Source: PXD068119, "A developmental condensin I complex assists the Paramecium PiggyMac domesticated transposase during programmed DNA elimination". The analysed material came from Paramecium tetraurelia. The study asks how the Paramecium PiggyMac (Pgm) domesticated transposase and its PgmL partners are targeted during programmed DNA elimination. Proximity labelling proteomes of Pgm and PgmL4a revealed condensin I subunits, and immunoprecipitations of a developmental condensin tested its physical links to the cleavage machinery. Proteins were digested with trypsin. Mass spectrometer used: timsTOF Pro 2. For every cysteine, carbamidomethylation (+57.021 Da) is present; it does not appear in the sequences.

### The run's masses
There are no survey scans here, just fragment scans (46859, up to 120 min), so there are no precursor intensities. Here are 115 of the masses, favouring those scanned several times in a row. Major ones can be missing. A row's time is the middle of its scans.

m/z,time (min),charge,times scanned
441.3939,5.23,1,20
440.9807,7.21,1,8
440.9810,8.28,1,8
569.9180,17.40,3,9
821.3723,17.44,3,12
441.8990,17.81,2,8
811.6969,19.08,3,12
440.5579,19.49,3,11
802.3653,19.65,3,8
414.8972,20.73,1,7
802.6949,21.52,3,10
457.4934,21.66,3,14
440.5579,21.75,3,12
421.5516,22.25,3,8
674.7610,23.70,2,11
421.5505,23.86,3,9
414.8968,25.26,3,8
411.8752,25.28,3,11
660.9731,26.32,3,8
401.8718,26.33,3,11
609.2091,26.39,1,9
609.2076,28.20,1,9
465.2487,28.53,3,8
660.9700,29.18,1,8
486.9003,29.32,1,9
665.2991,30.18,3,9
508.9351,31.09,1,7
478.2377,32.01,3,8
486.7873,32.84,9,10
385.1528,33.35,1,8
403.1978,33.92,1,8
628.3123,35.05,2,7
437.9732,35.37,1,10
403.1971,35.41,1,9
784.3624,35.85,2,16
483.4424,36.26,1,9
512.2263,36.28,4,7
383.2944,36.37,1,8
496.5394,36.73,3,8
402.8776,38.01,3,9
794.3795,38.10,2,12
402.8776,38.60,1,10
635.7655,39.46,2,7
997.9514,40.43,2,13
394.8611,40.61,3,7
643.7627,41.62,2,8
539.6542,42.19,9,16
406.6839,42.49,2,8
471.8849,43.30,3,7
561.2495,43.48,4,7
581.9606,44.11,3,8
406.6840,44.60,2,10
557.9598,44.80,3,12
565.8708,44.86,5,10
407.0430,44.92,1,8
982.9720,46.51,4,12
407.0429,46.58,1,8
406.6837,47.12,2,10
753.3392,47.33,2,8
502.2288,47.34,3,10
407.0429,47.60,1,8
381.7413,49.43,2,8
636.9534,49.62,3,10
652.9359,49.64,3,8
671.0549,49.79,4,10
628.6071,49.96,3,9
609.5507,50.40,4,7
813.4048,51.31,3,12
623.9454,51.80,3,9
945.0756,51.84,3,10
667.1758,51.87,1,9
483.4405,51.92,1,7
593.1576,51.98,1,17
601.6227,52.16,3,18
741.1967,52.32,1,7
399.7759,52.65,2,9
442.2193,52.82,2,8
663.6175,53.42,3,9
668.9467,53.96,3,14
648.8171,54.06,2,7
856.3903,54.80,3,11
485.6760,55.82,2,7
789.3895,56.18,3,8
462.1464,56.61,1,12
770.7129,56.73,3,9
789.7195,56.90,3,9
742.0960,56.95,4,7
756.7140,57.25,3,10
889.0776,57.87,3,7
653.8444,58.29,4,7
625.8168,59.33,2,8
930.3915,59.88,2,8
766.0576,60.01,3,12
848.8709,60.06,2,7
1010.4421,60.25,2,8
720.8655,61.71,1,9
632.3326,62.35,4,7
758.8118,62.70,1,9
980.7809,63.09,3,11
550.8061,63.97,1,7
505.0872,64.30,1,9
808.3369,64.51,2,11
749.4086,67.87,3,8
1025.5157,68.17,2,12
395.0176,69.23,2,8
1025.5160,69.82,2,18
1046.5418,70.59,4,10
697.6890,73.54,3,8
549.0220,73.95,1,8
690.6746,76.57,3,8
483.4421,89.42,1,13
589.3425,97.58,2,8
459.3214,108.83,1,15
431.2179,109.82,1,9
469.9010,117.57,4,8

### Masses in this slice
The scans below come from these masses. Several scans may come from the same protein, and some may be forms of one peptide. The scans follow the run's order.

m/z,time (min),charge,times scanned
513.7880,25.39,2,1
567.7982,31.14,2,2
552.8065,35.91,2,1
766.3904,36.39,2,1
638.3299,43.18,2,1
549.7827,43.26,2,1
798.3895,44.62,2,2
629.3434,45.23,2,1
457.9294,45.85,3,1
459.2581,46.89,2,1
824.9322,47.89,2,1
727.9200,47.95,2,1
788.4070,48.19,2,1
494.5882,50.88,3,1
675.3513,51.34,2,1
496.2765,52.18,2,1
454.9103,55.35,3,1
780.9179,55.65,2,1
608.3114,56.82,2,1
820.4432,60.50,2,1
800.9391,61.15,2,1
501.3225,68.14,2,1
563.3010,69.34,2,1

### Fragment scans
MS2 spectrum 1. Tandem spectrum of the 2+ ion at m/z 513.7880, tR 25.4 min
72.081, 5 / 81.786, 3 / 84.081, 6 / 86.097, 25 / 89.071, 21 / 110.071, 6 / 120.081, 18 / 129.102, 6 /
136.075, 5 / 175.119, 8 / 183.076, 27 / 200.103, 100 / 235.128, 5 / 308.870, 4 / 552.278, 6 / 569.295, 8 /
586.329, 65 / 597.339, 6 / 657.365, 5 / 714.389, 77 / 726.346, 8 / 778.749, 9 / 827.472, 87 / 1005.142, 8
Candidate: AQLGAPSNIR
Match confidence: tentative, 50%
Lower-ranked matches: AQLGAPSNLR (tentative, 50%)
The I/L forms fit the peaks equally well.
From: KOW domain-containing protein (GSPATT00024549001, A0E951)
Explained peaks under the best match:
72.081, 5 "?" / 81.786, 3 "?" / 84.081, 6 "?" / 86.097, 25 "L/I immonium" / 89.071, 21 "?" / 110.071, 6 "?" / 120.081, 18 "?" / 129.102, 6 "?" /
136.075, 5 "?" / 175.119, 8 "y1" / 183.076, 27 "b2-NH3" / 200.103, 100 "b2" / 235.128, 5 "?" / 308.870, 4 "?" / 552.278, 6 "?" / 569.295, 8 "?" /
586.329, 65 "y5" / 597.339, 6 "?" / 657.365, 5 "y6" / 714.389, 77 "y7" / 726.346, 8 "?" / 778.749, 9 "?" / 827.472, 87 "y8" / 1005.142, 8 "?"

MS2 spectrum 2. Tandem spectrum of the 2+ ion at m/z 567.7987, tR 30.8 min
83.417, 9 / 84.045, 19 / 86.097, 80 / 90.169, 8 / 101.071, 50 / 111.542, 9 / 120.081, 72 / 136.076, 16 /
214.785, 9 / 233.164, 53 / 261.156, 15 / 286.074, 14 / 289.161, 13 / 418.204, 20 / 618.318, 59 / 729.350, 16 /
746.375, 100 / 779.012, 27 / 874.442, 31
Candidate: LFQQSIENR
Match confidence: firm, 99%
Lower-ranked matches: none found
From: a variant or close relative of Uncharacterized protein (GSPATT00019370001, A0DRI6)
Explained peaks:
83.417, 9 "?" / 84.045, 19 "E-H2O immonium" / 86.097, 80 "L/I immonium" / 90.169, 8 "?" / 101.071, 50 "Q immonium" / 111.542, 9 "?" / 120.081, 72 "F immonium" / 136.076, 16 "?" /
214.785, 9 "?" / 233.164, 53 "a2" / 261.156, 15 "b2" / 286.074, 14 "?" / 289.161, 13 "y2" / 418.204, 20 "y3" / 618.318, 59 "y5" / 729.350, 16 "y6-NH3" /
746.375, 100 "y6" / 779.012, 27 "?" / 874.442, 31 "y7"

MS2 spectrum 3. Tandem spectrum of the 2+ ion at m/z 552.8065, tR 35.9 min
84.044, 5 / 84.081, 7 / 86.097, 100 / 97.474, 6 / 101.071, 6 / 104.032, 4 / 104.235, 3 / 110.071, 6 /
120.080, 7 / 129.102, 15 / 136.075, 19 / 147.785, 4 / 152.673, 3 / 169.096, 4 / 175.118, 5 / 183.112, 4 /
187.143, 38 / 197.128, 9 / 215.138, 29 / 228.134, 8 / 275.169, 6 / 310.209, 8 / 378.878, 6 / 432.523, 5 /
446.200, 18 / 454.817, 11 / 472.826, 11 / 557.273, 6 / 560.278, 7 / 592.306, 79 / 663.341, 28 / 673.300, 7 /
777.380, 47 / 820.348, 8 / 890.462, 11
Candidate: LTINAPGYQK
Match confidence: firm, 99%
Lower-ranked matches: none found
From: Uncharacterized protein (GSPATT00006907001, A0C9Y3)
Explained peaks:
84.044, 5 "Q-NH3 immonium" / 84.081, 7 "K-NH3 immonium" / 86.097, 100 "L/I immonium" / 97.474, 6 "?" / 101.071, 6 "Q immonium" / 104.032, 4 "?" / 104.235, 3 "?" / 110.071, 6 "?" /
120.080, 7 "?" / 129.102, 15 "y1-H2O" / 136.075, 19 "Y immonium" / 147.785, 4 "?" / 152.673, 3 "?" / 169.096, 4 "int(AP)" / 175.118, 5 "?" / 183.112, 4 "?" /
187.143, 38 "a2" / 197.128, 9 "b2-H2O" / 215.138, 29 "b2" / 228.134, 8 "int(IN)" / 275.169, 6 "y2" / 310.209, 8 "b3-H2O" / 378.878, 6 "?" / 432.523, 5 "?" /
446.200, 18 "int(PGYQ)" / 454.817, 11 "?" / 472.826, 11 "?" / 557.273, 6 "?" / 560.278, 7 "?" / 592.306, 79 "y5" / 663.341, 28 "y6" / 673.300, 7 "?" /
777.380, 47 "y7" / 820.348, 8 "?" / 890.462, 11 "y8"

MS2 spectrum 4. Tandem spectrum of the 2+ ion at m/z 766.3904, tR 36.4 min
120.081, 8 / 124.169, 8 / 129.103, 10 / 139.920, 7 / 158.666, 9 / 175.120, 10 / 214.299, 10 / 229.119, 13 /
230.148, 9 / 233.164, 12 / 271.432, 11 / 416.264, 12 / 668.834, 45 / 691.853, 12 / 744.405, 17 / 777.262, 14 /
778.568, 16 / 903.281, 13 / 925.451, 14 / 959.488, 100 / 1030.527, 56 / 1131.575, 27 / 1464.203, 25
Candidate: IDATTASQNDVLQR
Match confidence: firm, 99%
Lower-ranked matches: none found
From: Trichocyst matrix protein (GSPATT00001772001, A0D6R4)
Explained peaks:
120.081, 8 "?" / 124.169, 8 "?" / 129.103, 10 "?" / 139.920, 7 "?" / 158.666, 9 "?" / 175.120, 10 "y1" / 214.299, 10 "?" / 229.119, 13 "b2" /
230.148, 9 "?" / 233.164, 12 "?" / 271.432, 11 "?" / 416.264, 12 "y3" / 668.834, 45 "?" / 691.853, 12 "?" / 744.405, 17 "y6" / 777.262, 14 "?" /
778.568, 16 "?" / 903.281, 13 "?" / 925.451, 14 "?" / 959.488, 100 "y8" / 1030.527, 56 "y9" / 1131.575, 27 "y10" / 1464.203, 25 "?"

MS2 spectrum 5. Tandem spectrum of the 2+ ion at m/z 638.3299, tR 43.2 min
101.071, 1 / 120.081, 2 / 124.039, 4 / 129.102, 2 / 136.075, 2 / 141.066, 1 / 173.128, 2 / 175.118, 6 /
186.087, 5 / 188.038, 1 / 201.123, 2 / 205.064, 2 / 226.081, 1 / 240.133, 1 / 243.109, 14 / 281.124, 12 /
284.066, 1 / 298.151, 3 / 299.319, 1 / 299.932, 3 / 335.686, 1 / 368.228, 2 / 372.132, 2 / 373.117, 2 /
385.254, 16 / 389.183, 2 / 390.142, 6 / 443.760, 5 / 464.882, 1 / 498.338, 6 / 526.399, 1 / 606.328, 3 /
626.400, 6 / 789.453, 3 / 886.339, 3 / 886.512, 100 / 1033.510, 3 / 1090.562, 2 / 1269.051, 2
Candidate: ANGM(+15.99)PYQIPIR
Match confidence: firm, 99%
Lower-ranked matches: none found
From: KOW domain-containing protein (GSPATT00024549001, A0E951)
Explained peaks:
101.071, 1 "Q immonium" / 120.081, 2 "?" / 124.039, 4 "?" / 129.102, 2 "?" / 136.075, 2 "Y immonium" / 141.066, 1 "?" / 173.128, 2 "?" / 175.118, 6 "y1" /
186.087, 5 "b2" / 188.038, 1 "?" / 201.123, 2 "?" / 205.064, 2 "int(GM(+15.99))" / 226.081, 1 "b3-NH3" / 240.133, 1 "?" / 243.109, 14 "b3" / 281.124, 12 "?" /
284.066, 1 "?" / 298.151, 3 "?" / 299.319, 1 "?" / 299.932, 3 "?" / 335.686, 1 "?" / 368.228, 2 "y3-NH3" / 372.132, 2 "b4-H2O" / 373.117, 2 "b4-NH3" /
385.254, 16 "y3" / 389.183, 2 "int(PYQ)" / 390.142, 6 "b4" / 443.760, 5 "y7^2+" / 464.882, 1 "?" / 498.338, 6 "y4" / 526.399, 1 "?" / 606.328, 3 "parent-CH4SO^2+" /
626.400, 6 "y5" / 789.453, 3 "y6" / 886.339, 3 "?" / 886.512, 100 "y7" / 1033.510, 3 "?" / 1090.562, 2 "y9" / 1269.051, 2 "?"

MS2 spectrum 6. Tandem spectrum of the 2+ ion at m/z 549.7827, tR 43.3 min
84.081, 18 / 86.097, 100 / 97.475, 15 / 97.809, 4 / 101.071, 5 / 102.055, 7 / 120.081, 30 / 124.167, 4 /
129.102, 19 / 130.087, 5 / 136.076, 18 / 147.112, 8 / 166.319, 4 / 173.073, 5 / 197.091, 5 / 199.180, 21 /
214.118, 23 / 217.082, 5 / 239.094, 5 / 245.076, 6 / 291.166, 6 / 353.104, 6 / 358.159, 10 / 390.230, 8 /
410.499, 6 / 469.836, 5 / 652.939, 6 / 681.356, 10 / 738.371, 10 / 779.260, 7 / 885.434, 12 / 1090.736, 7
Candidate: VNFGSGFVGSK
Match confidence: firm, 99%
Lower-ranked matches: none found
From: a variant or close relative of Uncharacterized protein (GSPATT00006907001, A0C9Y3)
Explained peaks:
84.081, 18 "K-NH3 immonium" / 86.097, 100 "?" / 97.475, 15 "?" / 97.809, 4 "?" / 101.071, 5 "?" / 102.055, 7 "?" / 120.081, 30 "F immonium" / 124.167, 4 "?" /
129.102, 19 "y1-H2O" / 130.087, 5 "y1-NH3" / 136.076, 18 "?" / 147.112, 8 "y1" / 166.319, 4 "?" / 173.073, 5 "?" / 197.091, 5 "b2-NH3" / 199.180, 21 "?" /
214.118, 23 "b2" / 217.082, 5 "?" / 239.094, 5 "?" / 245.076, 6 "?" / 291.166, 6 "y3" / 353.104, 6 "?" / 358.159, 10 "?" / 390.230, 8 "y4" /
410.499, 6 "?" / 469.836, 5 "?" / 652.939, 6 "?" / 681.356, 10 "y7" / 738.371, 10 "y8" / 779.260, 7 "?" / 885.434, 12 "y9" / 1090.736, 7 "?"

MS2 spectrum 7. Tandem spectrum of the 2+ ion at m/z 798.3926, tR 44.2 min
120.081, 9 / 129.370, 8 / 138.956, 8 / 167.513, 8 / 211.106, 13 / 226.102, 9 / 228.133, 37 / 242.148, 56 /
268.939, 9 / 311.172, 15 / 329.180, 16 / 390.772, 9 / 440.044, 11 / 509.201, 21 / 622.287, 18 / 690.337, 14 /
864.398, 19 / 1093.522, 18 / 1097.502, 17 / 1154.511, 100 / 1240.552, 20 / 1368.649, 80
Candidate: VQTLGCTTIICSDK
Match confidence: good, 90%
Lower-ranked matches: none found
From: P-type Ca(2+) transporter (SERCA2, Q9N9D8)
Explained peaks:
120.081, 9 "?" / 129.370, 8 "?" / 138.956, 8 "?" / 167.513, 8 "?" / 211.106, 13 "b2-NH3" / 226.102, 9 "?" / 228.133, 37 "b2" / 242.148, 56 "?" /
268.939, 9 "?" / 311.172, 15 "b3-H2O" / 329.180, 16 "b3" / 390.772, 9 "?" / 440.044, 11 "?" / 509.201, 21 "y4" / 622.287, 18 "y5" / 690.337, 14 "?" /
864.398, 19 "?" / 1093.522, 18 "?" / 1097.502, 17 "y9" / 1154.511, 100 "y10" / 1240.552, 20 "?" / 1368.649, 80 "y12"

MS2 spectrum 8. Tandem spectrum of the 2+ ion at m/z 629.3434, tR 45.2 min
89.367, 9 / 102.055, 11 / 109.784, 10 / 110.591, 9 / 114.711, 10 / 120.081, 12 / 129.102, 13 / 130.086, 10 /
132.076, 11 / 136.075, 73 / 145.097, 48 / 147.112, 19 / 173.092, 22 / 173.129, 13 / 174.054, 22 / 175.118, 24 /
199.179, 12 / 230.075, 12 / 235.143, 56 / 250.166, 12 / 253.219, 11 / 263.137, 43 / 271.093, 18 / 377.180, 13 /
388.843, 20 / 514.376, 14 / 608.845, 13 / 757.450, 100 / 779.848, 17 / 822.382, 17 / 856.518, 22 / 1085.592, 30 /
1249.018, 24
Candidate: TANDVNEIIIR
Match confidence: firm, 99%
Lower-ranked matches: none found
From: Uncharacterized protein (GSPATT00034297001, A0C203)
Explained peaks:
89.367, 9 "?" / 102.055, 11 "E immonium" / 109.784, 10 "?" / 110.591, 9 "?" / 114.711, 10 "?" / 120.081, 12 "?" / 129.102, 13 "?" / 130.086, 10 "?" /
132.076, 11 "?" / 136.075, 73 "?" / 145.097, 48 "a2" / 147.112, 19 "?" / 173.092, 22 "b2" / 173.129, 13 "?" / 174.054, 22 "?" / 175.118, 24 "y1" /
199.179, 12 "?" / 230.075, 12 "?" / 235.143, 56 "?" / 250.166, 12 "?" / 253.219, 11 "?" / 263.137, 43 "?" / 271.093, 18 "?" / 377.180, 13 "?" /
388.843, 20 "?" / 514.376, 14 "y4" / 608.845, 13 "?" / 757.450, 100 "y6" / 779.848, 17 "?" / 822.382, 17 "?" / 856.518, 22 "y7" / 1085.592, 30 "y9" /
1249.018, 24 "?"

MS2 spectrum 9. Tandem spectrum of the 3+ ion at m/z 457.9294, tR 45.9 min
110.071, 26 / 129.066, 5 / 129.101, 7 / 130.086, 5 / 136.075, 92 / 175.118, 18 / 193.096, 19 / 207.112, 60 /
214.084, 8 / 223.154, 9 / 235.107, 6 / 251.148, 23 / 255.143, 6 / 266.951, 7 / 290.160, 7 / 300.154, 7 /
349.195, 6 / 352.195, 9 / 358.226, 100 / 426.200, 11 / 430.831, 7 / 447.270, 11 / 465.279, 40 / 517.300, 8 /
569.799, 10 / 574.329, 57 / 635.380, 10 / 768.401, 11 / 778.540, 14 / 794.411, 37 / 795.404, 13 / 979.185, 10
Candidate: HITLIGYGTQIR
Match confidence: firm, 99%
Lower-ranked matches: none found
From: 3-methyl-2-oxobutanoate dehydrogenase (2-methylpropanoyl-transferring) (GSPATT00012197001, A0D0S8)
Explained peaks:
110.071, 26 "H immonium" / 129.066, 5 "?" / 129.101, 7 "?" / 130.086, 5 "?" / 136.075, 92 "Y immonium" / 175.118, 18 "y1" / 193.096, 19 "?" / 207.112, 60 "?" /
214.084, 8 "?" / 223.154, 9 "a2" / 235.107, 6 "?" / 251.148, 23 "b2" / 255.143, 6 "?" / 266.951, 7 "?" / 290.160, 7 "?" / 300.154, 7 "?" /
349.195, 6 "?" / 352.195, 9 "b3" / 358.226, 100 "?" / 426.200, 11 "?" / 430.831, 7 "?" / 447.270, 11 "b4-H2O" / 465.279, 40 "b4" / 517.300, 8 "y4" /
569.799, 10 "?" / 574.329, 57 "y5" / 635.380, 10 "b6" / 768.401, 11 "?" / 778.540, 14 "?" / 794.411, 37 "y7" / 795.404, 13 "?" / 979.185, 10 "?"

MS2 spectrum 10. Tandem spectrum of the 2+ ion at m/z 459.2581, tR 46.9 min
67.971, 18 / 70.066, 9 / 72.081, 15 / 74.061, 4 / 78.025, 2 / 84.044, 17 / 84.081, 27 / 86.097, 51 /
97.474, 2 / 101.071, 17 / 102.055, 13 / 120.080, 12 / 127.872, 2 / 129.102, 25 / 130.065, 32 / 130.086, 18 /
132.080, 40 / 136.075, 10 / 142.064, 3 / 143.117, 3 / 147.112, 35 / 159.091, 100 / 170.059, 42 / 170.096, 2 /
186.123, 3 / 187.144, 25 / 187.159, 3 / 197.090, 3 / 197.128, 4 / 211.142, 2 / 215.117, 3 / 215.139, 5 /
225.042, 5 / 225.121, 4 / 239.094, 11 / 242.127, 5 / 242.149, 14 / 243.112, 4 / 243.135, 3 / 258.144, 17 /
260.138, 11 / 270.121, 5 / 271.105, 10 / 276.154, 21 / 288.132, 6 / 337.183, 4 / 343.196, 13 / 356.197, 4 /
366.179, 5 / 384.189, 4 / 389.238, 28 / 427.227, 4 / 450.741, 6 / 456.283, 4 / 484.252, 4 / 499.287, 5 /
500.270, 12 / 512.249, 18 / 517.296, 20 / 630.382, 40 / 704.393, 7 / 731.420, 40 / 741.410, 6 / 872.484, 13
Candidate: WTIQIEK
Match confidence: firm, 99%
Lower-ranked matches: none found
From: KOW domain-containing protein (GSPATT00024549001, A0E951)
Explained peaks:
67.971, 18 "?" / 70.066, 9 "?" / 72.081, 15 "?" / 74.061, 4 "T immonium" / 78.025, 2 "?" / 84.044, 17 "E-H2O immonium" / 84.081, 27 "K-NH3 immonium" / 86.097, 51 "L/I immonium" /
97.474, 2 "?" / 101.071, 17 "Q immonium" / 102.055, 13 "E immonium" / 120.080, 12 "?" / 127.872, 2 "?" / 129.102, 25 "y1-H2O" / 130.065, 32 "?" / 130.086, 18 "y1-NH3" /
132.080, 40 "?" / 136.075, 10 "?" / 142.064, 3 "?" / 143.117, 3 "?" / 147.112, 35 "y1" / 159.091, 100 "W immonium" / 170.059, 42 "?" / 170.096, 2 "?" /
186.123, 3 "?" / 187.144, 25 "int(TI-CO)" / 187.159, 3 "?" / 197.090, 3 "?" / 197.128, 4 "int(TI-H2O)" / 211.142, 2 "?" / 215.117, 3 "?" / 215.139, 5 "int(TI)" /
225.042, 5 "?" / 225.121, 4 "int(IE-H2O)" / 239.094, 11 "?" / 242.127, 5 "?" / 242.149, 14 "int(IQ)" / 243.112, 4 "?" / 243.135, 3 "int(IE)" / 258.144, 17 "y2-H2O" /
260.138, 11 "a2" / 270.121, 5 "b2-H2O" / 271.105, 10 "?" / 276.154, 21 "y2" / 288.132, 6 "b2" / 337.183, 4 "?" / 343.196, 13 "int(TIQ)" / 356.197, 4 "?" /
366.179, 5 "?" / 384.189, 4 "?" / 389.238, 28 "y3" / 427.227, 4 "?" / 450.741, 6 "parent-NH3^2+" / 456.283, 4 "int(TIQI)" / 484.252, 4 "?" / 499.287, 5 "y4-H2O" /
500.270, 12 "y4-NH3" / 512.249, 18 "b4-NH3" / 517.296, 20 "y4" / 630.382, 40 "y5" / 704.393, 7 "?" / 731.420, 40 "y6" / 741.410, 6 "?" / 872.484, 13 "?"

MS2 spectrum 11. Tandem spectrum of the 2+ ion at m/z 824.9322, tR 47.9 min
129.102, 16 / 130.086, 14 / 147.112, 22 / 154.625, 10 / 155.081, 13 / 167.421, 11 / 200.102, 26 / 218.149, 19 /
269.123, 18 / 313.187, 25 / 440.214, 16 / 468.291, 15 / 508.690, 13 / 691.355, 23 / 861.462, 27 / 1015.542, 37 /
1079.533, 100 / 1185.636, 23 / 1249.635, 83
Candidate: QASIGIAM(+15.99)GISGTEVAK
Match confidence: good, 90%
Lower-ranked matches: none found
From: P-type Ca(2+) transporter (SERCA2, Q9N9D8)
Explained peaks:
129.102, 16 "y1-H2O" / 130.086, 14 "y1-NH3" / 147.112, 22 "y1" / 154.625, 10 "?" / 155.081, 13 "?" / 167.421, 11 "?" / 200.102, 26 "b2" / 218.149, 19 "y2" /
269.123, 18 "b3-H2O" / 313.187, 25 "?" / 440.214, 16 "b5-NH3" / 468.291, 15 "?" / 508.690, 13 "?" / 691.355, 23 "y7" / 861.462, 27 "y9" / 1015.542, 37 "y11-CH4SO" /
1079.533, 100 "y11" / 1185.636, 23 "y13-CH4SO" / 1249.635, 83 "y13"

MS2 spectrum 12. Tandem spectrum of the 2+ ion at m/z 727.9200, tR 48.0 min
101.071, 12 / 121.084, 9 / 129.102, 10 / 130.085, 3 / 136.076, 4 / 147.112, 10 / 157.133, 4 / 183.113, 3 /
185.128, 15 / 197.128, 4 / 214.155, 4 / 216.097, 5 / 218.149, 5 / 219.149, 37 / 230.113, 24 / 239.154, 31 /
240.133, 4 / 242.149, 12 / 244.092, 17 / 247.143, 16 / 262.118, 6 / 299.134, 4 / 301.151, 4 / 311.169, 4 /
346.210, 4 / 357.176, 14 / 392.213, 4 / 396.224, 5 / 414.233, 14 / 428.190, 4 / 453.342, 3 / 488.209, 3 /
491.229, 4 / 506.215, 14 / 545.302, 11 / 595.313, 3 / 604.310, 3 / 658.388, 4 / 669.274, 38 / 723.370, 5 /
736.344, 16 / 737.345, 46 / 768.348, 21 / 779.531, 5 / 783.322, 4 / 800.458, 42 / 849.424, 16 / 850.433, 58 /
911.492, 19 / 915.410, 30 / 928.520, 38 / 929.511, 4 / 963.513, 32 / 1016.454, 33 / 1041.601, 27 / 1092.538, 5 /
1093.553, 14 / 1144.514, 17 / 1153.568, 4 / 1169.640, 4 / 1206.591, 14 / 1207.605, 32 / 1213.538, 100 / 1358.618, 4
Candidate: LATQIQAALAQQAK
Match confidence: firm, 99%
Lower-ranked matches: none found
From: Uncharacterized protein (GSPATT00019370001, A0DRI6)
Explained peaks:
101.071, 12 "Q immonium" / 121.084, 9 "?" / 129.102, 10 "y1-H2O" / 130.085, 3 "y1-NH3" / 136.076, 4 "?" / 147.112, 10 "y1" / 157.133, 4 "a2" / 183.113, 3 "?" /
185.128, 15 "b2" / 197.128, 4 "?" / 214.155, 4 "?" / 216.097, 5 "?" / 218.149, 5 "y2" / 219.149, 37 "?" / 230.113, 24 "?" / 239.154, 31 "?" /
240.133, 4 "?" / 242.149, 12 "?" / 244.092, 17 "?" / 247.143, 16 "?" / 262.118, 6 "?" / 299.134, 4 "?" / 301.151, 4 "int(ATQ)" / 311.169, 4 "?" /
346.210, 4 "y3" / 357.176, 14 "?" / 392.213, 4 "?" / 396.224, 5 "b4-H2O" / 414.233, 14 "b4" / 428.190, 4 "?" / 453.342, 3 "?" / 488.209, 3 "?" /
491.229, 4 "?" / 506.215, 14 "?" / 545.302, 11 "y5" / 595.313, 3 "?" / 604.310, 3 "?" / 658.388, 4 "y6" / 669.274, 38 "?" / 723.370, 5 "?" /
736.344, 16 "?" / 737.345, 46 "?" / 768.348, 21 "?" / 779.531, 5 "?" / 783.322, 4 "?" / 800.458, 42 "y8" / 849.424, 16 "?" / 850.433, 58 "?" /
911.492, 19 "y9-NH3" / 915.410, 30 "?" / 928.520, 38 "y9" / 929.511, 4 "?" / 963.513, 32 "?" / 1016.454, 33 "?" / 1041.601, 27 "y10" / 1092.538, 5 "?" /
1093.553, 14 "?" / 1144.514, 17 "?" / 1153.568, 4 "?" / 1169.640, 4 "?" / 1206.591, 14 "?" / 1207.605, 32 "?" / 1213.538, 100 "?" / 1358.618, 4 "?"

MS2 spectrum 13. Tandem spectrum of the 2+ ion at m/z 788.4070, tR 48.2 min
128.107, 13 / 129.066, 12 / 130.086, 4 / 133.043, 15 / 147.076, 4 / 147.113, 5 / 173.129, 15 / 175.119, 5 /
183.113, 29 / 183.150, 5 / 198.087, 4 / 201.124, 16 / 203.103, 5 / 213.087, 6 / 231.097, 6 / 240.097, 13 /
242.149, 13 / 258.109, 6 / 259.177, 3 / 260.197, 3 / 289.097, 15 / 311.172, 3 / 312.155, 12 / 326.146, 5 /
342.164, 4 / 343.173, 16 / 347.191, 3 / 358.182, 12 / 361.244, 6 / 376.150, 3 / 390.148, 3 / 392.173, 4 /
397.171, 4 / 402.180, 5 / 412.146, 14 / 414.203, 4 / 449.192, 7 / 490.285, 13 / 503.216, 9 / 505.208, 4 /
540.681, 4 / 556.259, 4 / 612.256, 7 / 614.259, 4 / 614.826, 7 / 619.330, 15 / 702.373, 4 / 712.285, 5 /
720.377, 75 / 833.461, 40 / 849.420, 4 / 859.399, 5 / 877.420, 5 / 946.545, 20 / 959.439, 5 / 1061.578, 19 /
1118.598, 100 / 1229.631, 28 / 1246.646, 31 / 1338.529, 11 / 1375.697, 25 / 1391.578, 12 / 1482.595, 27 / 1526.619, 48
Candidate: VTEQGDLITEETLK
Match confidence: firm, 99%
Lower-ranked matches: none found
From: Isopropylmalate dehydrogenase-like domain-containing protein (GSPATT00025896001, A0EE35)
Explained peaks:
128.107, 13 "?" / 129.066, 12 "?" / 130.086, 4 "y1-NH3" / 133.043, 15 "?" / 147.076, 4 "?" / 147.113, 5 "y1" / 173.129, 15 "a2" / 175.119, 5 "?" /
183.113, 29 "b2-H2O" / 183.150, 5 "?" / 198.087, 4 "?" / 201.124, 16 "b2" / 203.103, 5 "int(TE-CO)" / 213.087, 6 "int(TE-H2O)" / 231.097, 6 "int(TE)" / 240.097, 13 "int(EQ-H2O)" /
242.149, 13 "?" / 258.109, 6 "int(EQ)" / 259.177, 3 "?" / 260.197, 3 "y2" / 289.097, 15 "?" / 311.172, 3 "?" / 312.155, 12 "b3-H2O" / 326.146, 5 "?" /
342.164, 4 "?" / 343.173, 16 "?" / 347.191, 3 "?" / 358.182, 12 "?" / 361.244, 6 "y3" / 376.150, 3 "?" / 390.148, 3 "?" / 392.173, 4 "?" /
397.171, 4 "?" / 402.180, 5 "?" / 412.146, 14 "?" / 414.203, 4 "?" / 449.192, 7 "?" / 490.285, 13 "y4" / 503.216, 9 "?" / 505.208, 4 "?" /
540.681, 4 "?" / 556.259, 4 "?" / 612.256, 7 "b6-H2O" / 614.259, 4 "?" / 614.826, 7 "y11-H2O^2+" / 619.330, 15 "y5" / 702.373, 4 "y6-H2O" / 712.285, 5 "?" /
720.377, 75 "y6" / 833.461, 40 "y7" / 849.420, 4 "?" / 859.399, 5 "?" / 877.420, 5 "?" / 946.545, 20 "y8" / 959.439, 5 "?" / 1061.578, 19 "y9" /
1118.598, 100 "y10" / 1229.631, 28 "y11-NH3" / 1246.646, 31 "y11" / 1338.529, 11 "?" / 1375.697, 25 "y12" / 1391.578, 12 "?" / 1482.595, 27 "?" / 1526.619, 48 "?"

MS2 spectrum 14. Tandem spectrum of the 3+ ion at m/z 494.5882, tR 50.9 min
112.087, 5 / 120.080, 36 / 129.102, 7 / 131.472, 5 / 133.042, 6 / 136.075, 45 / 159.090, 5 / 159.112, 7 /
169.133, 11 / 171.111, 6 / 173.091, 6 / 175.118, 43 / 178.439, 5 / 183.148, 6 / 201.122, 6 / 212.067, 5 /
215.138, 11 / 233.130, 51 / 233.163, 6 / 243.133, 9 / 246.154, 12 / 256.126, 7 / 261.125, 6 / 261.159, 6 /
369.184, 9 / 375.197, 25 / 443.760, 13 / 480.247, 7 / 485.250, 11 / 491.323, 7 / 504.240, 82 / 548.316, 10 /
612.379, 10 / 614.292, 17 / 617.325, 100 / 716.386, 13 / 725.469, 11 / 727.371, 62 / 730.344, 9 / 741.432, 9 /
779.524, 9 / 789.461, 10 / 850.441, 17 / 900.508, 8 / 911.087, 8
Candidate: IETATYSVLEEAR
Match confidence: firm, 99%
Lower-ranked matches: none found
From: Isopropylmalate dehydrogenase-like domain-containing protein (GSPATT00025896001, A0EE35)
Explained peaks:
112.087, 5 "R-NH3 immonium" / 120.080, 36 "?" / 129.102, 7 "?" / 131.472, 5 "?" / 133.042, 6 "?" / 136.075, 45 "Y immonium" / 159.090, 5 "?" / 159.112, 7 "?" /
169.133, 11 "?" / 171.111, 6 "?" / 173.091, 6 "int(TA)" / 175.118, 43 "y1" / 178.439, 5 "?" / 183.148, 6 "?" / 201.122, 6 "?" / 212.067, 5 "?" /
215.138, 11 "a2" / 233.130, 51 "?" / 233.163, 6 "?" / 243.133, 9 "b2" / 246.154, 12 "y2" / 256.126, 7 "?" / 261.125, 6 "?" / 261.159, 6 "?" /
369.184, 9 "?" / 375.197, 25 "y3" / 443.760, 13 "?" / 480.247, 7 "?" / 485.250, 11 "?" / 491.323, 7 "?" / 504.240, 82 "y4" / 548.316, 10 "?" /
612.379, 10 "?" / 614.292, 17 "?" / 617.325, 100 "y5" / 716.386, 13 "y6" / 725.469, 11 "?" / 727.371, 62 "?" / 730.344, 9 "?" / 741.432, 9 "?" /
779.524, 9 "?" / 789.461, 10 "?" / 850.441, 17 "?" / 900.508, 8 "?" / 911.087, 8 "?"

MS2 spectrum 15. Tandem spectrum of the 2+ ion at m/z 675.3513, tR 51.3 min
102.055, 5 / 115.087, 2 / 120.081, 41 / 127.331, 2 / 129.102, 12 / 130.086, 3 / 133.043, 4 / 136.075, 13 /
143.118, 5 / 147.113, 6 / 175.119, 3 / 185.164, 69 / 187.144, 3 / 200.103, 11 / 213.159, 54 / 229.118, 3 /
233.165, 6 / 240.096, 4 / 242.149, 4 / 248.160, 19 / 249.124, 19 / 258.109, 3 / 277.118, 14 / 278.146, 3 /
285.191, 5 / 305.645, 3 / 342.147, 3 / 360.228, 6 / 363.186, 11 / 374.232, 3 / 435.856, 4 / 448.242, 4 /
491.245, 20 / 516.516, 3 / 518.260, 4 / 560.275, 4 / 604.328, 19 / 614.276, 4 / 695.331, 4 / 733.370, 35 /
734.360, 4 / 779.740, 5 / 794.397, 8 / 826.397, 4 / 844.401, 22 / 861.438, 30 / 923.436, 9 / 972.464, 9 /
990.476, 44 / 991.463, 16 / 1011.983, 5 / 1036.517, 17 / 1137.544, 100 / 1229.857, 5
Candidate: VLFEQELQDTK
Match confidence: firm, 99%
Lower-ranked matches: none found
From: Uncharacterized protein (GSPATT00019370001, A0DRI6)
Explained peaks:
102.055, 5 "E immonium" / 115.087, 2 "?" / 120.081, 41 "F immonium" / 127.331, 2 "?" / 129.102, 12 "y1-H2O" / 130.086, 3 "y1-NH3" / 133.043, 4 "?" / 136.075, 13 "?" /
143.118, 5 "?" / 147.113, 6 "y1" / 175.119, 3 "?" / 185.164, 69 "a2" / 187.144, 3 "?" / 200.103, 11 "?" / 213.159, 54 "b2" / 229.118, 3 "?" /
233.165, 6 "?" / 240.096, 4 "int(EQ-H2O)" / 242.149, 4 "int(LQ)" / 248.160, 19 "y2" / 249.124, 19 "int(FE-CO)" / 258.109, 3 "int(EQ)" / 277.118, 14 "int(FE)" / 278.146, 3 "?" /
285.191, 5 "?" / 305.645, 3 "?" / 342.147, 3 "?" / 360.228, 6 "b3" / 363.186, 11 "y3" / 374.232, 3 "?" / 435.856, 4 "?" / 448.242, 4 "?" /
491.245, 20 "y4" / 516.516, 3 "?" / 518.260, 4 "int(LFEQ)" / 560.275, 4 "y9-H2O^2+" / 604.328, 19 "y5" / 614.276, 4 "?" / 695.331, 4 "?" / 733.370, 35 "y6" /
734.360, 4 "?" / 779.740, 5 "?" / 794.397, 8 "?" / 826.397, 4 "?" / 844.401, 22 "y7-NH3" / 861.438, 30 "y7" / 923.436, 9 "?" / 972.464, 9 "y8-H2O" /
990.476, 44 "y8" / 991.463, 16 "?" / 1011.983, 5 "?" / 1036.517, 17 "?" / 1137.544, 100 "y9" / 1229.857, 5 "?"

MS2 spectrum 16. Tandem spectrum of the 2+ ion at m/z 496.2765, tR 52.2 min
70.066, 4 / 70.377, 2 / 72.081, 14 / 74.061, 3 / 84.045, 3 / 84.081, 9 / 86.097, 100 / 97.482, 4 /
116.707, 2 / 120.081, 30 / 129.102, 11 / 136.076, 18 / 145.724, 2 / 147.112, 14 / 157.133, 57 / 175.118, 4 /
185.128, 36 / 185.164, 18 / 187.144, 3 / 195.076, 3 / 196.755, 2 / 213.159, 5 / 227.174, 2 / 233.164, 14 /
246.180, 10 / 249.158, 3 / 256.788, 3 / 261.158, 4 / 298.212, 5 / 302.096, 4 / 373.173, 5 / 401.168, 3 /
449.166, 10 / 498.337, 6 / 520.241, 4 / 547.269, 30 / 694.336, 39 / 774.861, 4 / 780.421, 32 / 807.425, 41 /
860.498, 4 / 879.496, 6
Candidate: ALLFGEDVK
Match confidence: firm, 99%
Lower-ranked matches: none found
From: 3-methyl-2-oxobutanoate dehydrogenase (2-methylpropanoyl-transferring) (GSPATT00012197001, A0D0S8)
Explained peaks:
70.066, 4 "?" / 70.377, 2 "?" / 72.081, 14 "V immonium" / 74.061, 3 "?" / 84.045, 3 "E-H2O immonium" / 84.081, 9 "K-NH3 immonium" / 86.097, 100 "L/I immonium" / 97.482, 4 "?" /
116.707, 2 "?" / 120.081, 30 "F immonium" / 129.102, 11 "y1-H2O" / 136.076, 18 "?" / 145.724, 2 "?" / 147.112, 14 "y1" / 157.133, 57 "a2" / 175.118, 4 "?" /
185.128, 36 "b2" / 185.164, 18 "?" / 187.144, 3 "?" / 195.076, 3 "?" / 196.755, 2 "?" / 213.159, 5 "?" / 227.174, 2 "int(LL)" / 233.164, 14 "int(LF-CO)" /
246.180, 10 "y2" / 249.158, 3 "?" / 256.788, 3 "?" / 261.158, 4 "int(LF)" / 298.212, 5 "b3" / 302.096, 4 "int(GED)" / 373.173, 5 "?" / 401.168, 3 "int(GEDV)" /
449.166, 10 "int(FGED)" / 498.337, 6 "?" / 520.241, 4 "?" / 547.269, 30 "y5" / 694.336, 39 "y6" / 774.861, 4 "?" / 780.421, 32 "?" / 807.425, 41 "y7" /
860.498, 4 "?" / 879.496, 6 "?"

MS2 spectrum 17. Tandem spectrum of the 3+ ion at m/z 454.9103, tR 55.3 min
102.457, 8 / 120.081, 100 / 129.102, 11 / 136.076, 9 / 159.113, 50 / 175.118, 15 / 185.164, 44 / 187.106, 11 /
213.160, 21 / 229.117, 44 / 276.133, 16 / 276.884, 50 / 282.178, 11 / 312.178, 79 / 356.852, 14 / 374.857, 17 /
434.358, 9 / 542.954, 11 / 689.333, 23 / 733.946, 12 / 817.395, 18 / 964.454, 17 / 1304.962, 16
Candidate: VLSVFQYVDHR
Match confidence: firm, 99%
Lower-ranked matches: none found
From: Uncharacterized protein (GSPATT00006907001, A0C9Y3)
Explained peaks:
102.457, 8 "?" / 120.081, 100 "F immonium" / 129.102, 11 "?" / 136.076, 9 "Y immonium" / 159.113, 50 "int(SV-CO)" / 175.118, 15 "y1" / 185.164, 44 "a2" / 187.106, 11 "int(SV)" /
213.160, 21 "b2" / 229.117, 44 "?" / 276.133, 16 "int(FQ)" / 276.884, 50 "?" / 282.178, 11 "b3-H2O" / 312.178, 79 "y2" / 356.852, 14 "?" / 374.857, 17 "?" /
434.358, 9 "?" / 542.954, 11 "?" / 689.333, 23 "y5" / 733.946, 12 "?" / 817.395, 18 "y6" / 964.454, 17 "y7" / 1304.962, 16 "?"

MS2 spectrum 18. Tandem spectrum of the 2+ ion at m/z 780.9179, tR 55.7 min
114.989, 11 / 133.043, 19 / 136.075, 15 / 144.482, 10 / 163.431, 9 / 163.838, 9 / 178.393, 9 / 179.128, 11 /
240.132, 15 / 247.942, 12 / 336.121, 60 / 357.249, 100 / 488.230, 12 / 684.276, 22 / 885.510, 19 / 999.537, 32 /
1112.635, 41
Candidate: STM(+15.99)ILNSDGVAVPLK
Match confidence: good, 90%
Lower-ranked matches: none found
From: P-type Ca(2+) transporter (SERCA2, Q9N9D8)
Explained peaks:
114.989, 11 "?" / 133.043, 19 "?" / 136.075, 15 "?" / 144.482, 10 "?" / 163.431, 9 "?" / 163.838, 9 "?" / 178.393, 9 "?" / 179.128, 11 "?" /
240.132, 15 "?" / 247.942, 12 "?" / 336.121, 60 "b3" / 357.249, 100 "y3" / 488.230, 12 "?" / 684.276, 22 "?" / 885.510, 19 "y9" / 999.537, 32 "y10" /
1112.635, 41 "y11"

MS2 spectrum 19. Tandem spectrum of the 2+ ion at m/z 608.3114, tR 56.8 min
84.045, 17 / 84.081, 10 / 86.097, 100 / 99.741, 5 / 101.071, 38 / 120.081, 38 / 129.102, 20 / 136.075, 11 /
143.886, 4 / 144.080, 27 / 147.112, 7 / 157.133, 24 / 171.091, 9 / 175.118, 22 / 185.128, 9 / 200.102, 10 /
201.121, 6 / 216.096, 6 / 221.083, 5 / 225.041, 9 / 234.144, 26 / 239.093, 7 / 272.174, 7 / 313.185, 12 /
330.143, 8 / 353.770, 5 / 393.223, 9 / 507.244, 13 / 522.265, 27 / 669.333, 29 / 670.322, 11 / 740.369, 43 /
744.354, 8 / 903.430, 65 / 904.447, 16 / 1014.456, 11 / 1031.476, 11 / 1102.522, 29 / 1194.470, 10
Candidate: IAQYAFEFAR
Match confidence: firm, 99%
Lower-ranked matches: none found
From: Isopropylmalate dehydrogenase-like domain-containing protein (GSPATT00025896001, A0EE35)
Explained peaks:
84.045, 17 "E-H2O immonium" / 84.081, 10 "?" / 86.097, 100 "L/I immonium" / 99.741, 5 "?" / 101.071, 38 "Q immonium" / 120.081, 38 "F immonium" / 129.102, 20 "?" / 136.075, 11 "Y immonium" /
143.886, 4 "?" / 144.080, 27 "?" / 147.112, 7 "?" / 157.133, 24 "a2" / 171.091, 9 "?" / 175.118, 22 "y1" / 185.128, 9 "b2" / 200.102, 10 "int(AQ)" /
201.121, 6 "?" / 216.096, 6 "?" / 221.083, 5 "?" / 225.041, 9 "?" / 234.144, 26 "?" / 239.093, 7 "?" / 272.174, 7 "?" / 313.185, 12 "b3" /
330.143, 8 "?" / 353.770, 5 "?" / 393.223, 9 "y3" / 507.244, 13 "y8-H2O^2+" / 522.265, 27 "y4" / 669.333, 29 "y5" / 670.322, 11 "?" / 740.369, 43 "y6" /
744.354, 8 "?" / 903.430, 65 "y7" / 904.447, 16 "?" / 1014.456, 11 "y8-NH3" / 1031.476, 11 "?" / 1102.522, 29 "y9" / 1194.470, 10 "?"

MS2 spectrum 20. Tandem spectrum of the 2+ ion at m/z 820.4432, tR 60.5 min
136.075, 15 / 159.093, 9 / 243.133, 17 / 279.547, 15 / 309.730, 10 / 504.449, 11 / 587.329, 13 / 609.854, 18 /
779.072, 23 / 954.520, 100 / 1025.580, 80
Candidate: IEATAEPDIITIEPK
Match confidence: tentative, 60%
Lower-ranked matches: none found
From: Uncharacterized protein (GSPATT00006907001, A0C9Y3), if the peptide is right
Explained peaks:
136.075, 15 "?" / 159.093, 9 "?" / 243.133, 17 "b2" / 279.547, 15 "?" / 309.730, 10 "?" / 504.449, 11 "?" / 587.329, 13 "y5" / 609.854, 18 "?" /
779.072, 23 "?" / 954.520, 100 "?" / 1025.580, 80 "y9"

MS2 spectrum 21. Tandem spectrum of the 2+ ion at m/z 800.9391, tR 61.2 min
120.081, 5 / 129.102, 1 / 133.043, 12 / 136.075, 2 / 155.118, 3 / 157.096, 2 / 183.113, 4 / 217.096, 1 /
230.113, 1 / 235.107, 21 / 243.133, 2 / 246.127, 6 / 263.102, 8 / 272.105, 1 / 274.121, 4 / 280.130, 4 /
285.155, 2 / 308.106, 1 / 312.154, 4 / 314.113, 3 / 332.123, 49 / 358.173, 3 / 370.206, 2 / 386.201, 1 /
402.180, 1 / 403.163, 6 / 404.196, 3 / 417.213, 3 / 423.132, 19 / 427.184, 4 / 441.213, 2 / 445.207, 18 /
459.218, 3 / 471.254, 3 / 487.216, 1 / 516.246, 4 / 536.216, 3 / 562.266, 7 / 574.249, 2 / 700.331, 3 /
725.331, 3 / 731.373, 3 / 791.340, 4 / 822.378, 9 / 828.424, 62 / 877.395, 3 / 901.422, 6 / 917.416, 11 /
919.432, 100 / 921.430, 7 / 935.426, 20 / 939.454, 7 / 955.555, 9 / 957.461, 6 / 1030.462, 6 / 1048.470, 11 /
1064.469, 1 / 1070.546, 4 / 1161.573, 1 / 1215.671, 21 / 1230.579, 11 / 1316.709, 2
Candidate: GVQTPYPGVDVVTIR
Match confidence: good, 90%
Lower-ranked matches: none found
From: Isopropylmalate dehydrogenase-like domain-containing protein (GSPATT00025896001, A0EE35)
Explained peaks:
120.081, 5 "?" / 129.102, 1 "a2" / 133.043, 12 "?" / 136.075, 2 "Y immonium" / 155.118, 3 "?" / 157.096, 2 "b2" / 183.113, 4 "?" / 217.096, 1 "?" /
230.113, 1 "?" / 235.107, 21 "?" / 243.133, 2 "?" / 246.127, 6 "?" / 263.102, 8 "?" / 272.105, 1 "?" / 274.121, 4 "?" / 280.130, 4 "?" /
285.155, 2 "b3" / 308.106, 1 "?" / 312.154, 4 "?" / 314.113, 3 "?" / 332.123, 49 "?" / 358.173, 3 "?" / 370.206, 2 "?" / 386.201, 1 "b4" /
402.180, 1 "?" / 403.163, 6 "?" / 404.196, 3 "?" / 417.213, 3 "?" / 423.132, 19 "?" / 427.184, 4 "?" / 441.213, 2 "?" / 445.207, 18 "?" /
459.218, 3 "?" / 471.254, 3 "?" / 487.216, 1 "?" / 516.246, 4 "?" / 536.216, 3 "?" / 562.266, 7 "?" / 574.249, 2 "?" / 700.331, 3 "?" /
725.331, 3 "?" / 731.373, 3 "?" / 791.340, 4 "?" / 822.378, 9 "?" / 828.424, 62 "?" / 877.395, 3 "?" / 901.422, 6 "?" / 917.416, 11 "?" /
919.432, 100 "?" / 921.430, 7 "?" / 935.426, 20 "?" / 939.454, 7 "?" / 955.555, 9 "y9" / 957.461, 6 "?" / 1030.462, 6 "?" / 1048.470, 11 "?" /
1064.469, 1 "?" / 1070.546, 4 "?" / 1161.573, 1 "?" / 1215.671, 21 "y11" / 1230.579, 11 "?" / 1316.709, 2 "y12"

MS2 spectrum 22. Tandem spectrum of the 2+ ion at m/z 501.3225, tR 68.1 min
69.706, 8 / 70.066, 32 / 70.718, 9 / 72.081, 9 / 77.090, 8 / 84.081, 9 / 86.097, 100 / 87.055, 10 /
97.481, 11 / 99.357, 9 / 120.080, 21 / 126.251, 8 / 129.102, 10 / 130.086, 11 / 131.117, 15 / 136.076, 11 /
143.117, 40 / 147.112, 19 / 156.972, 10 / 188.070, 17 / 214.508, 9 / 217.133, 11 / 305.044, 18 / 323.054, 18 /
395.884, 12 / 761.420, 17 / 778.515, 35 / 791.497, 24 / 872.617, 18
Candidate: unidentified

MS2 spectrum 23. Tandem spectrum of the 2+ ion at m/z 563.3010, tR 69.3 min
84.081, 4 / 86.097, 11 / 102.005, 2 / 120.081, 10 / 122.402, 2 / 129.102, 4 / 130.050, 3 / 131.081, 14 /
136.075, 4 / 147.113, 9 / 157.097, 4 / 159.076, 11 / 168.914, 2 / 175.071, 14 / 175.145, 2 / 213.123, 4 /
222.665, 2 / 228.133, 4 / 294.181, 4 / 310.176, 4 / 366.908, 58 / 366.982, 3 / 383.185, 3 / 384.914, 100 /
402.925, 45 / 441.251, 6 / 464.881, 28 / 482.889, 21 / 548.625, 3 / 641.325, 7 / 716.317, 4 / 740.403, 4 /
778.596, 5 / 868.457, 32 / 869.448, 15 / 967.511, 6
Candidate: SAINVAEFFK
Match confidence: firm, 99%
Lower-ranked matches: none found
From: Rab_C69 protein (rab_C69, Q3SDR7)
Explained peaks:
84.081, 4 "K-NH3 immonium" / 86.097, 11 "L/I immonium" / 102.005, 2 "?" / 120.081, 10 "F immonium" / 122.402, 2 "?" / 129.102, 4 "y1-H2O" / 130.050, 3 "?" / 131.081, 14 "a2" /
136.075, 4 "?" / 147.113, 9 "y1" / 157.097, 4 "?" / 159.076, 11 "b2" / 168.914, 2 "?" / 175.071, 14 "?" / 175.145, 2 "?" / 213.123, 4 "?" /
222.665, 2 "?" / 228.133, 4 "?" / 294.181, 4 "y2" / 310.176, 4 "?" / 366.908, 58 "?" / 366.982, 3 "?" / 383.185, 3 "?" / 384.914, 100 "?" /
402.925, 45 "?" / 441.251, 6 "y3" / 464.881, 28 "?" / 482.889, 21 "?" / 548.625, 3 "?" / 641.325, 7 "y5" / 716.317, 4 "?" / 740.403, 4 "y6" /
778.596, 5 "?" / 868.457, 32 "?" / 869.448, 15 "?" / 967.511, 6 "y8"

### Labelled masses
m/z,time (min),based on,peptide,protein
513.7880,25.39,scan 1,AQLGAPSNIR (I or L uncertain),KOW domain-containing protein (A0E951)
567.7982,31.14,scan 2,LFQQSIENR,a variant or close relative of Uncharacterized protein (A0DRI6)
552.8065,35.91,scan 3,LTINAPGYQK,Uncharacterized protein (A0C9Y3)
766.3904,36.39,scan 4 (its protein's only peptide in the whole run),IDATTASQNDVLQR,Trichocyst matrix protein (A0D6R4) (rests on one peptide)
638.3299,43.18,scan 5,ANGM(+15.99)PYQIPIR,KOW domain-containing protein (A0E951)
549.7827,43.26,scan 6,VNFGSGFVGSK,a variant or close relative of Uncharacterized protein (A0C9Y3)
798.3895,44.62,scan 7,VQTLGCTTIICSDK,SERCA2
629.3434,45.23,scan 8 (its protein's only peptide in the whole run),TANDVNEIIIR,Uncharacterized protein (A0C203) (rests on one peptide)
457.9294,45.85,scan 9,HITLIGYGTQIR,3-methyl-2-oxobutanoate dehydrogenase (2-methylpropanoyl-transferring) (A0D0S8)
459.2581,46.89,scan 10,WTIQIEK,KOW domain-containing protein (A0E951)
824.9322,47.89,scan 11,QASIGIAM(+15.99)GISGTEVAK,SERCA2
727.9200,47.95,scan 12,LATQIQAALAQQAK,Uncharacterized protein (A0DRI6)
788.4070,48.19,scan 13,VTEQGDLITEETLK,Isopropylmalate dehydrogenase-like domain-containing protein (A0EE35)
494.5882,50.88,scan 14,IETATYSVLEEAR,Isopropylmalate dehydrogenase-like domain-containing protein (A0EE35)
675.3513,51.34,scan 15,VLFEQELQDTK,Uncharacterized protein (A0DRI6)
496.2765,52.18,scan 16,ALLFGEDVK,3-methyl-2-oxobutanoate dehydrogenase (2-methylpropanoyl-transferring) (A0D0S8)
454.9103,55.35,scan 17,VLSVFQYVDHR,Uncharacterized protein (A0C9Y3)
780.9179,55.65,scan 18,STM(+15.99)ILNSDGVAVPLK,SERCA2
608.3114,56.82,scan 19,IAQYAFEFAR,Isopropylmalate dehydrogenase-like domain-containing protein (A0EE35)
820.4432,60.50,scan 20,IEATAEPDIITIEPK (uncertain),"Uncharacterized protein (A0C9Y3), if the peptide is right"
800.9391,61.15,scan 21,GVQTPYPGVDVVTIR,Isopropylmalate dehydrogenase-like domain-containing protein (A0EE35)
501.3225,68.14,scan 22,not assigned,-
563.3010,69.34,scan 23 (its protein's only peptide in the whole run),SAINVAEFFK,Rab_C69 protein (Q3SDR7) (rests on one peptide)

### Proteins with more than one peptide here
- Scans 1, 5 and 10: 3 peptides of KOW domain-containing protein (GSPATT00024549001, A0E951). These scans cover residues 17-26, 77-83 and 89-99 of its 144 residues.
- Scans 2, 12 and 15: 3 peptides of Uncharacterized protein (GSPATT00019370001, A0DRI6) or of its close relatives.
- Scans 3, 6 and 17: 3 peptides of Uncharacterized protein (GSPATT00006907001, A0C9Y3) or of its close relatives. Scan 20 may belong here too.
- Scans 7, 11 and 18: 3 peptides of P-type Ca(2+) transporter (SERCA2, Q9N9D8). These scans cover residues 348-361, 528-542 and 731-747 of its 1037 residues.
- Scans 9 and 16: 2 peptides of 3-methyl-2-oxobutanoate dehydrogenase (2-methylpropanoyl-transferring) (GSPATT00012197001, A0D0S8). These scans cover residues 49-57 and 229-240 of its 349 residues.
- Scans 13, 14, 19 and 21: 4 peptides of Isopropylmalate dehydrogenase-like domain-containing protein (GSPATT00025896001, A0EE35). These scans cover residues 60-73, 119-133, 166-175 and 313-325 of its 348 residues.